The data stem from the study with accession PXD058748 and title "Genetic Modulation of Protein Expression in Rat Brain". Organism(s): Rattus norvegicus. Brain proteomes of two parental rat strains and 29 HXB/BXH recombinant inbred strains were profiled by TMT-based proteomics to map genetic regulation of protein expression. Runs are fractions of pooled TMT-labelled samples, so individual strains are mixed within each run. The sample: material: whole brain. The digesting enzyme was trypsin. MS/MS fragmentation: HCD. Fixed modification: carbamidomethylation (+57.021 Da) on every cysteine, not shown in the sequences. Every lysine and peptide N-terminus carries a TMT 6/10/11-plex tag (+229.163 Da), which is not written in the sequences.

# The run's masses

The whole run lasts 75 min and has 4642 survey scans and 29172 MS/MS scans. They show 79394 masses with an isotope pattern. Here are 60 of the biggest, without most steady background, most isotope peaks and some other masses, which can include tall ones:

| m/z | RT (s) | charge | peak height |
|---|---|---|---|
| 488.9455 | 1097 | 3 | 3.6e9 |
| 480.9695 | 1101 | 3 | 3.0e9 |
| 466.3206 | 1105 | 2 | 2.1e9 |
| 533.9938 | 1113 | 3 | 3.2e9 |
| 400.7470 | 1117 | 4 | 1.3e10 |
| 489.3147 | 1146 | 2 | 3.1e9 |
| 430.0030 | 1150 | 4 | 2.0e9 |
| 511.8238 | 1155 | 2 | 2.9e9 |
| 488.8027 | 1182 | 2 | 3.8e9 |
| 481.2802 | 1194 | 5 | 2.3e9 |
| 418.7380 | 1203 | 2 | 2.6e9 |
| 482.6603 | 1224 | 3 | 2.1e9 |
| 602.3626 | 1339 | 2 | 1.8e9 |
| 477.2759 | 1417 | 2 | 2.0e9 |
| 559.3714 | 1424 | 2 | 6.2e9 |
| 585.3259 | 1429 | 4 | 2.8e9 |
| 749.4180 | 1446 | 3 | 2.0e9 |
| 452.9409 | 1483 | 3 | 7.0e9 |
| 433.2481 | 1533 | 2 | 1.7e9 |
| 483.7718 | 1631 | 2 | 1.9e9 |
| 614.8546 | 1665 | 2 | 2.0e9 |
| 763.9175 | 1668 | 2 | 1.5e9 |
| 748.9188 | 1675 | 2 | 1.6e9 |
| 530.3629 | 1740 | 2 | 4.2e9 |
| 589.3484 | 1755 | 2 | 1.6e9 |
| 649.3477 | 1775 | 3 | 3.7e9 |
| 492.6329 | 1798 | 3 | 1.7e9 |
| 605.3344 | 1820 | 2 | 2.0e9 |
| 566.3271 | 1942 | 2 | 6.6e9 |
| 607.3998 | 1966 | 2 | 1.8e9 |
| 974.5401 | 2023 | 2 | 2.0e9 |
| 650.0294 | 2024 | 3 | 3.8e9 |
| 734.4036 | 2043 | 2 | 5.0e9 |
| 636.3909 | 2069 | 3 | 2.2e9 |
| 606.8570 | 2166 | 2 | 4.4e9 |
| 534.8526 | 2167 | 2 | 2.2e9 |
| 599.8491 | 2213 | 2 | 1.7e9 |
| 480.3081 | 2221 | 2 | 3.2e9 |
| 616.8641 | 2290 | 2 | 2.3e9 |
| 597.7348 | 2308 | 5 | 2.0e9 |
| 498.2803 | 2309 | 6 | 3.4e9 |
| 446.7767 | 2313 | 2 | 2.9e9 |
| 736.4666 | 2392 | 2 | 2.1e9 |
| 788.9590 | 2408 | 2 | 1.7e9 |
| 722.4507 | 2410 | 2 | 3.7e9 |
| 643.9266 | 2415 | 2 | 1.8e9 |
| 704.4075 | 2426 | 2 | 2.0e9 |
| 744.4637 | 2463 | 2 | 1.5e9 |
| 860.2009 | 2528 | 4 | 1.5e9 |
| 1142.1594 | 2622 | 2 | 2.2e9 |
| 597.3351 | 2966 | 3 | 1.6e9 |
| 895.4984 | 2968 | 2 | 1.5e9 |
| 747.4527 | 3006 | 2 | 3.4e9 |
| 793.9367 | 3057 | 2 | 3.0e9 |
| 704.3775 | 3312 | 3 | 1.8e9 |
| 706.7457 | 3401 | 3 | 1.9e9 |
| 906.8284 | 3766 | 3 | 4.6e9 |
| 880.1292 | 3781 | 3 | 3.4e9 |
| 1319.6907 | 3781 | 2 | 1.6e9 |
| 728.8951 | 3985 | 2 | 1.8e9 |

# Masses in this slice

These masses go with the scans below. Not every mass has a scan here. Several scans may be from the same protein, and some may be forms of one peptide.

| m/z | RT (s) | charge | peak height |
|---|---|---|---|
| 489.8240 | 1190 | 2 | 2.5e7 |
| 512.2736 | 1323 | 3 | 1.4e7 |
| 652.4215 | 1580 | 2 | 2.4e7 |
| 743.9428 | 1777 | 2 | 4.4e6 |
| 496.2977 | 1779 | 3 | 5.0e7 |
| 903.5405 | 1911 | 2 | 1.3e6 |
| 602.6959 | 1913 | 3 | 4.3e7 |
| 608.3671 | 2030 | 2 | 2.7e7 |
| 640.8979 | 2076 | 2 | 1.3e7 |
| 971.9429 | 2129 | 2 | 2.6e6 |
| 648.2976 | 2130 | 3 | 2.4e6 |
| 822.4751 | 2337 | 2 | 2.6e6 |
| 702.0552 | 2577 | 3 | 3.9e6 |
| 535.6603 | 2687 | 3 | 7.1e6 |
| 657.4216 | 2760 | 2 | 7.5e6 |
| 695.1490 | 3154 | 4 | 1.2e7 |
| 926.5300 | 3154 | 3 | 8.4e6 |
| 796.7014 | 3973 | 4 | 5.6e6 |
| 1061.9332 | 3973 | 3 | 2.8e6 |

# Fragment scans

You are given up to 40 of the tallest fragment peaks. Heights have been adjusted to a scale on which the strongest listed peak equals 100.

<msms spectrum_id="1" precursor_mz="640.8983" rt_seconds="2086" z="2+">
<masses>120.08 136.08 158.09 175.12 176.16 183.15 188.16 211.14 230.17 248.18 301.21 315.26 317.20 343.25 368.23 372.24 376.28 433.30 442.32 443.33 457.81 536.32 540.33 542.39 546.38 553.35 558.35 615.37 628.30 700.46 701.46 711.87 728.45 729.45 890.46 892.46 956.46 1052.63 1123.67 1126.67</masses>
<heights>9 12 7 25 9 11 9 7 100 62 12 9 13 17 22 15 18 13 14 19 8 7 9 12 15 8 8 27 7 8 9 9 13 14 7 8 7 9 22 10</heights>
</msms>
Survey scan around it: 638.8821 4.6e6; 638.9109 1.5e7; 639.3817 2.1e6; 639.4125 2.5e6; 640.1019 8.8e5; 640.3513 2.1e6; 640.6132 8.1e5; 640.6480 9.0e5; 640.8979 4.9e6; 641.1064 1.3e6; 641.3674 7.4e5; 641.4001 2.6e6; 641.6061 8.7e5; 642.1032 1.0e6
Proposed sequence: SLQGIPAPLR
Chance of being right: 99%
Ion assignments: y1 175.12; y5 553.35; b1 317.20; b3 558.35; b4 615.37; b5 728.45; y1-NH3 158.09; y3-NH3 368.23; y5-NH3 536.32; b3-H2O 540.33; a5 700.46; intact tag 230.17

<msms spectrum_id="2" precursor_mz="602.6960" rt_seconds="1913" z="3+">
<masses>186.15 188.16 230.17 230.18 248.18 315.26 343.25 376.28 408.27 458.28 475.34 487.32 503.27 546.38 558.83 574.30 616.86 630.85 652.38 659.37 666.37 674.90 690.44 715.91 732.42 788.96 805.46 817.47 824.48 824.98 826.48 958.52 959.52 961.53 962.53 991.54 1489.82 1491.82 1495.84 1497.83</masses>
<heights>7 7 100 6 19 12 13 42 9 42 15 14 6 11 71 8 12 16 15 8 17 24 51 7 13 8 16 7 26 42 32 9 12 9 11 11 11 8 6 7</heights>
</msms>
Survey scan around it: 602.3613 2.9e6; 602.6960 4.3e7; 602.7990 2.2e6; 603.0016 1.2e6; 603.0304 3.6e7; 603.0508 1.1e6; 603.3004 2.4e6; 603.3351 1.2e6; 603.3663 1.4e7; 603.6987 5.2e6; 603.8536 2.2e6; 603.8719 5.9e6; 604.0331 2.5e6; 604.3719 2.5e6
Proposed sequence: IDKWDGSAVK
Chance of being right: 99%
Ion assignments: y1 376.28; y2 475.34; y3 546.38; y5 690.44; y6 805.46; y7 991.54; y8 2+ 674.90; y9 2+ 732.42; b1 343.25; b2 458.28; b3 2+ 408.27; b5 2+ 558.83; b7 2+ 630.85; b8 2+ 666.37; b9 2+ 715.91; a1 315.26; int(DKW) 659.37; intact tag 230.17

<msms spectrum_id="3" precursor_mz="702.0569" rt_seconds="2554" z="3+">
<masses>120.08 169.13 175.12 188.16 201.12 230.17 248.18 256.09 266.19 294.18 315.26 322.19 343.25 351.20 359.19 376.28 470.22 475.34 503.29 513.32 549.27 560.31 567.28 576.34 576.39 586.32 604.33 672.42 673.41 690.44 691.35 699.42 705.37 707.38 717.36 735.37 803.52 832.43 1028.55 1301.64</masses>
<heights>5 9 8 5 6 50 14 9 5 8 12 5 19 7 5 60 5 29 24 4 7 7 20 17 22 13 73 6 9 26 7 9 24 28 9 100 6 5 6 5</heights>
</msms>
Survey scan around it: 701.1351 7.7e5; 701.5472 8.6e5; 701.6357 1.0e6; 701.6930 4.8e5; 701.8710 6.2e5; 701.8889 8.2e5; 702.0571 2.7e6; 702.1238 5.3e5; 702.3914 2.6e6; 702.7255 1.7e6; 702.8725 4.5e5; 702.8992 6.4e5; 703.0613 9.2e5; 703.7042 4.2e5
Proposed sequence: LCTMPPVGTDLNTVK
Chance of being right: 99%
Ion assignments: y1 376.28; y2 475.34; y3 576.39; y4 690.44; y5 803.52; b1 343.25; b2 503.29; b3 604.33; b4 735.37; b5 832.43; b7 1028.55; b10 1301.64; y4-H2O 672.42; y4-NH3 673.41; b3-H2O 586.32; b4-H2O 717.36; a1 315.26; a3 576.34; a4 707.38; int(TV) 201.12; int(PPV) 294.18; int(PPVG) 351.20; int(PVGTD) 470.22; int(PPVGTD) 567.28; intact tag 230.17

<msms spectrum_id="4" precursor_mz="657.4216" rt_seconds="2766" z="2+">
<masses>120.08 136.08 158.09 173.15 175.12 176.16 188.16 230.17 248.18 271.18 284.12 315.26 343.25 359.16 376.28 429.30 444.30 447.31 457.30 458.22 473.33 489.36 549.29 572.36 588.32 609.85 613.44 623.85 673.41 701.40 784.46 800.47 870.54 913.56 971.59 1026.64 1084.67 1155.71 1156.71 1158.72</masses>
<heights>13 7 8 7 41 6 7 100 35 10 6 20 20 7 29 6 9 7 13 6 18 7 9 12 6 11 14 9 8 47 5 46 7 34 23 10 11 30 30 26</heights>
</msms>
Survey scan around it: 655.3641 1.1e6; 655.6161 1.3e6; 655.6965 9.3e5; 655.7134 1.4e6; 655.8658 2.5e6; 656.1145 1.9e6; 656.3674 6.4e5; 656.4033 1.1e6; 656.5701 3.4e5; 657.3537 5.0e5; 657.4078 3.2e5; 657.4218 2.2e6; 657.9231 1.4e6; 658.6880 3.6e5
Proposed sequence: LTQEVLLLR
Chance of being right: 99%
Ion assignments: y1 175.12; y5 613.44; y7 870.54; y8 971.59; b1 343.25; b2 444.30; b3 572.36; b4 701.40; b5 800.47; b6 913.56; b7 1026.64; y1-NH3 158.09; y2-NH3 271.18; a1 315.26; a4 673.41; int(TQE) 359.16; int(TQEV) 458.22; intact tag 230.17

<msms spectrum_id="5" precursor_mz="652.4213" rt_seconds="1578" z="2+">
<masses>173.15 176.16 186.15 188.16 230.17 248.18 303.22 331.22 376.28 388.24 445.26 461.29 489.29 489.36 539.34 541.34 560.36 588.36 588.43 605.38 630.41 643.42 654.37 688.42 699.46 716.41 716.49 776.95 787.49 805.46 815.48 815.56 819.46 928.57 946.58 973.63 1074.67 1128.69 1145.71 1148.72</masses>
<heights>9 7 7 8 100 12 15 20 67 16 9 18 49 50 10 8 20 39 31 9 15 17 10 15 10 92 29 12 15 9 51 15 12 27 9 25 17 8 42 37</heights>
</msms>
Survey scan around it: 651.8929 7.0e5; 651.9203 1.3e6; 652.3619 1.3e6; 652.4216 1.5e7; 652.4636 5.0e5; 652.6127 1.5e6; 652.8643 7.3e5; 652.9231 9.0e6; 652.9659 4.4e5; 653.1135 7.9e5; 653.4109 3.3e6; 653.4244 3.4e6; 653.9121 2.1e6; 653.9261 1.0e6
Proposed sequence: TGTVQVLK
Chance of being right: 99%
Ion assignments: y1 376.28; y2 489.36; y3 588.43; y4 716.49; y5 815.56; y7 973.63; b1 331.22; b2 388.24; b3 489.29; b4 588.36; b5 716.41; b6 815.48; b7 928.57; y4-NH3 699.46; a1 303.22; a3 461.29; a4 560.36; a5 688.42; a6 787.49; p-H2O 2+ 643.42; intact tag 230.17

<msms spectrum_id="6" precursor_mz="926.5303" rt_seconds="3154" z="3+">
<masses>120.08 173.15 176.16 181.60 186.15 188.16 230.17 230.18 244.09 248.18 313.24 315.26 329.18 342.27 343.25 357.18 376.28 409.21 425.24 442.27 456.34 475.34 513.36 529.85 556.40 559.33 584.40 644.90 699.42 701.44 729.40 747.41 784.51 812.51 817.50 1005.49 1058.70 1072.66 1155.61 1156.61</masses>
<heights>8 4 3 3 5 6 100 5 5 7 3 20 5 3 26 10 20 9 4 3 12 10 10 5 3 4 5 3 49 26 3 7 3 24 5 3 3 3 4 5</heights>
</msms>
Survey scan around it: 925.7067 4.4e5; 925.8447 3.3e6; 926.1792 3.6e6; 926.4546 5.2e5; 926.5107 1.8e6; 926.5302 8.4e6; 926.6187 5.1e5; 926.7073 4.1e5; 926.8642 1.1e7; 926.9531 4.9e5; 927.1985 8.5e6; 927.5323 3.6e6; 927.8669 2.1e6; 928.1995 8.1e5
Proposed sequence: ILGADLIFACGETEKPEVK
Chance of being right: 99%
Ion assignments: y1 376.28; y2 475.34; y4 701.44; y5 1058.70; y5 2+ 529.85; y7 2+ 644.90; b1 343.25; b2 456.34; b3 513.36; b4 584.40; b5 699.42; b6 812.51; b8 1072.66; a1 315.26; a4 556.40; a6 784.51; int(GAD) 244.09; int(LGAD) 357.18; F immonium 120.08; intact tag 230.17

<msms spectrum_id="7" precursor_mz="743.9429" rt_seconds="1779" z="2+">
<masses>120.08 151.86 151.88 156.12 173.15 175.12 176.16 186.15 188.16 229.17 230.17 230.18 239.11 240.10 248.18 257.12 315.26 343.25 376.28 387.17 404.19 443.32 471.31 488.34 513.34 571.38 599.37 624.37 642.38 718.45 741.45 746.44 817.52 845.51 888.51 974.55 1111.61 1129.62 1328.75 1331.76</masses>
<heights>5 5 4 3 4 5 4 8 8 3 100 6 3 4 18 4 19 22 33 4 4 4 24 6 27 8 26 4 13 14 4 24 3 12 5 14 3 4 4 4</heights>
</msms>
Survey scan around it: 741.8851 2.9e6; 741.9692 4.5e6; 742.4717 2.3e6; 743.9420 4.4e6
Proposed sequence: LQQFVEHK
Chance of being right: 99%
Ion assignments: y1 376.28; y2 513.34; y3 642.38; y4 741.45; y5 888.51; b1 343.25; b2 471.31; b3 599.37; b4 746.44; b5 845.51; b6 974.55; b7 1111.61; y3-H2O 624.37; a1 315.26; a2 443.32; a3 571.38; a4 718.45; a5 817.52; int(QQ) 257.12; int(QQF) 404.19; F immonium 120.08; intact tag 230.17

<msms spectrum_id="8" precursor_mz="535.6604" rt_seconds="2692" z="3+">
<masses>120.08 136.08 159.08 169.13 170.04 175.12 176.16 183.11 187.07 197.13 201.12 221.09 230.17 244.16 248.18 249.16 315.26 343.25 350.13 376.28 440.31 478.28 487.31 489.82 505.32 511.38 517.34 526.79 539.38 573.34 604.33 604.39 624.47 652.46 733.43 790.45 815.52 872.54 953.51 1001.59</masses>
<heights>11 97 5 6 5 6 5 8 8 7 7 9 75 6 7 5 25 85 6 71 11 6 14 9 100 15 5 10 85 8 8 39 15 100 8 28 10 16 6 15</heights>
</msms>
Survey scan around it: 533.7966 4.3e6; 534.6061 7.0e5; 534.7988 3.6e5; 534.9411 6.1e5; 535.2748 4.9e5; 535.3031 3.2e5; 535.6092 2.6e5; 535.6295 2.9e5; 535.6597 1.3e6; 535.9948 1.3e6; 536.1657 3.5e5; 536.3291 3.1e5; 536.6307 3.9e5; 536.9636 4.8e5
Proposed sequence: IPVLYGEVEK
Chance of being right: 99%
Ion assignments: y1 376.28; y2 505.32; y3 604.39; y4 733.43; y5 790.45; y6 953.51; b1 343.25; b2 440.31; b3 539.38; b4 652.46; b5 815.52; b6 872.54; b7 1001.59; y2-H2O 487.31; y2-H2O 2+ 244.16; a1 315.26; a3 511.38; a4 624.47; int(GE-CO) 159.08; int(PV-CO) 169.13; int(GE) 187.07; int(PV) 197.13; int(YG) 221.09; int(YGE) 350.13; Y immonium 136.08; intact tag 230.17

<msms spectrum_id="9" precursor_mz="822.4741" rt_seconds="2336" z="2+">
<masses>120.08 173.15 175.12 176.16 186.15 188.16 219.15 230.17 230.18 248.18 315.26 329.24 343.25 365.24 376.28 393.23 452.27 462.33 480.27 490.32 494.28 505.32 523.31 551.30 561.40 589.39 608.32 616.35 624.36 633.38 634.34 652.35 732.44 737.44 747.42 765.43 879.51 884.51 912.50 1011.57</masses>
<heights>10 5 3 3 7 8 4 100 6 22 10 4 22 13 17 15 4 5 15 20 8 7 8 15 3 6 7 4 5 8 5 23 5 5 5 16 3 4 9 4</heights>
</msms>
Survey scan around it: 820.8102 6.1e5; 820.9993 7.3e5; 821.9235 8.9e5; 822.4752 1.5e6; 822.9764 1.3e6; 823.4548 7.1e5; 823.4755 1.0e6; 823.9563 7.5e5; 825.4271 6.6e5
Proposed sequence: YSATLFVQEK
Chance of being right: 99%
Ion assignments: y1 376.28; y2 505.32; y3 633.38; y4 732.44; y5 879.51; b1 393.23; b2 480.27; b3 551.30; b4 652.35; b5 765.43; b6 912.50; b7 1011.57; y3-NH3 616.35; b4-H2O 634.34; b5-H2O 747.42; a1 365.24; a2 452.27; a3 523.31; a4 624.36; a5 737.44; a6 884.51; F immonium 120.08; intact tag 230.17

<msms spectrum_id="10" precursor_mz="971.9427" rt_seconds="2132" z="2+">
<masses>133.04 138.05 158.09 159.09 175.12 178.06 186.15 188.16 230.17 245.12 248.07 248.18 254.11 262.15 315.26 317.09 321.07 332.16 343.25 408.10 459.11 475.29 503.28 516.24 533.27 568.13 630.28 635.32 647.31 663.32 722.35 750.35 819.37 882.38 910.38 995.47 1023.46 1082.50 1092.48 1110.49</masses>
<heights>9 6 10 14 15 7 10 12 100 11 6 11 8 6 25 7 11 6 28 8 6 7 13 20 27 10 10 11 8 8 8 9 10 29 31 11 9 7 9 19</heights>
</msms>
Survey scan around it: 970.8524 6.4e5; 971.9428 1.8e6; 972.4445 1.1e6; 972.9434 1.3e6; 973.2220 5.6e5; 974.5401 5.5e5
Proposed sequence: LCCSCISWNPSSSR
Chance of being right: 99%
Ion assignments: y1 175.12; y2 262.15; y5 533.27; y6 647.31; b1 343.25; b2 503.28; b3 663.32; b4 750.35; b5 910.38; b6 1023.46; b7 1110.49; y1-NH3 158.09; y2-NH3 245.12; y3-NH3 332.16; y5-NH3 516.24; y6-NH3 630.28; b7-H2O 1092.48; a1 315.26; a2 475.29; a3 635.32; a4 722.35; a5 882.38; a6 995.47; a7 1082.50; int(CS) 248.07; int(CC) 321.07; int(CCS) 408.10; int(CCSC) 568.13; C(cam) immonium 133.04; W immonium 159.09; intact tag 230.17

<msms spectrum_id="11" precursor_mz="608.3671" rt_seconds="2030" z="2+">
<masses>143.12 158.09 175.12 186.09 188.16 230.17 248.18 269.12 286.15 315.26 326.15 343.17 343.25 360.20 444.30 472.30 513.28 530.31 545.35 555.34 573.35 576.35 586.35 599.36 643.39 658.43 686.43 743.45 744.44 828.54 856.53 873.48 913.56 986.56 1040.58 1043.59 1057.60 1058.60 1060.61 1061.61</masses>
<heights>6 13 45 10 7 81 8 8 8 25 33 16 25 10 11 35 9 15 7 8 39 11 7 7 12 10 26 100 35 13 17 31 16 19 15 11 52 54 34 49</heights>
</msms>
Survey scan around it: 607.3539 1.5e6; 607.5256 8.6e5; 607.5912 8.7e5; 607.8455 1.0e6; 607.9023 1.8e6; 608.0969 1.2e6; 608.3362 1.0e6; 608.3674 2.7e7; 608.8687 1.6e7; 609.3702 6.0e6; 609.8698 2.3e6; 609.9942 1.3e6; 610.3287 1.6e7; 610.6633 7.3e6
Proposed sequence: LETLGIGQR
Chance of being right: 99%
Ion assignments: y1 175.12; y3 360.20; y5 530.31; y6 643.39; y7 744.44; y8 873.48; b1 343.25; b2 472.30; b3 573.35; b4 686.43; b5 743.45; b6 856.53; b7 913.56; y1-NH3 158.09; y2-NH3 286.15; y3-NH3 343.17; y5-NH3 513.28; b3-H2O 555.34; a1 315.26; a2 444.30; a3 545.35; a4 658.43; a6 828.54; p-H2O 2+ 599.36; int(GQ) 186.09; intact tag 230.17

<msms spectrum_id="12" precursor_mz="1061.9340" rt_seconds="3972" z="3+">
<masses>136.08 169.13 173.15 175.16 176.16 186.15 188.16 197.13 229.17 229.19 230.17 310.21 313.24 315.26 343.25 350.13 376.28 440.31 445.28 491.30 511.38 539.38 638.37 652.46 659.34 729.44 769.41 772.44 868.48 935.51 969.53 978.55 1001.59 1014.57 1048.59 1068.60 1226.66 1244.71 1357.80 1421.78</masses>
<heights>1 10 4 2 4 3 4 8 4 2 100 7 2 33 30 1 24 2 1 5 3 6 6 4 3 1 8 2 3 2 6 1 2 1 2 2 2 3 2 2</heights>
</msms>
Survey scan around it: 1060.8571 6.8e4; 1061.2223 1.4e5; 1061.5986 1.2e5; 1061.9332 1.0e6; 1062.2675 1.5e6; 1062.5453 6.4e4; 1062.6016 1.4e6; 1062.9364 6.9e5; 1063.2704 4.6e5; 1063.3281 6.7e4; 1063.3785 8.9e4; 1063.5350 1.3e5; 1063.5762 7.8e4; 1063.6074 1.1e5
Compared with scan 8, the neutral mass is about 1578.82 Da heavier. Shared peaks include that scan's b1, b2, b3, b4, b7 and y1.
Proposed sequence: IPVLYGEVEKLEESAVTVMFDK
Chance of being right: 99%
Ion assignments: y1 376.28; y2 491.30; y3 638.37; y4 769.41; y5 868.48; y6 969.53; y7 1068.60; y9 1226.66; b1 343.25; b2 440.31; b3 539.38; b4 652.46; b7 1001.59; b14-NH3 2+ 1014.57; a1 315.26; a3 511.38; int(PV-CO) 169.13; int(PV) 197.13; int(PVL) 310.21; int(YGE) 350.13; int(PVLYGE) 659.34; int(EKLE) 729.44; Y immonium 136.08; intact tag 230.17

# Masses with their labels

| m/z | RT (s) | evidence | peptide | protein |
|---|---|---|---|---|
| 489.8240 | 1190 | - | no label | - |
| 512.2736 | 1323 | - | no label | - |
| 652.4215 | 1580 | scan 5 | TGTVQVLK | Macf1 |
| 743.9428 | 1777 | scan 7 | LQQFVEHK | Macf1 |
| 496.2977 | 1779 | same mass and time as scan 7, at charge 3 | LQQFVEHK | Macf1 |
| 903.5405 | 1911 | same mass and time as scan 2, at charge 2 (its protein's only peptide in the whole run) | IDKWDGSAVK | Spcs2 (rests on one peptide) |
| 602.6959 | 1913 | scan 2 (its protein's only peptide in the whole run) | IDKWDGSAVK | Spcs2 (rests on one peptide) |
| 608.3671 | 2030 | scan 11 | LETLGIGQR | Mat2b |
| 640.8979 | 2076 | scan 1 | SLQGIPAPLR | Rbsn |
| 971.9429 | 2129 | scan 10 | LCCSCISWNPSSSR | Nucleoporin SEH1 (A6IXW2) |
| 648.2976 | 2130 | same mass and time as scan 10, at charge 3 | LCCSCISWNPSSSR | Nucleoporin SEH1 (A6IXW2) |
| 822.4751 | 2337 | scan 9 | YSATLFVQEK | Rbsn |
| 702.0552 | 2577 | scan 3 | LCTMPPVGTDLNTVK | Macf1 |
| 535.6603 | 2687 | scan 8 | IPVLYGEVEK | Mat2b |
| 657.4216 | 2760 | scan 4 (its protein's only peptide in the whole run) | LTQEVLLLR | Pde4dip (rests on one peptide) |
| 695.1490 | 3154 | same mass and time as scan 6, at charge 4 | ILGADLIFACGETEKPEVK | Macf1 |
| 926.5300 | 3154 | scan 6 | ILGADLIFACGETEKPEVK | Macf1 |
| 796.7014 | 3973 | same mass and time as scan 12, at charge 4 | IPVLYGEVEKLEESAVTVMFDK | Mat2b |
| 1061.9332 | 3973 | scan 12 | IPVLYGEVEKLEESAVTVMFDK | Mat2b |

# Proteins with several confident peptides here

- Scans 1 and 9: 2 peptides of Rabenosyn, RAB effector (Rbsn, D3ZL11). These scans cover residues 359-368 and 428-437 of its 783 residues.
- Scans 3, 5, 6 and 7: 4 peptides of Microtubule-actin cross-linking factor 1 (Macf1, D3ZHV2). These scans cover residues 2166-2173, 4108-4126, 4178-4192 and 4757-4764 of its 5430 residues.
- Scans 8, 11 and 12: 3 peptides of Methionine adenosyltransferase 2 subunit beta (Mat2b, Q5U2R0). These scans cover residues 182-203 and 300-308 of its 334 residues.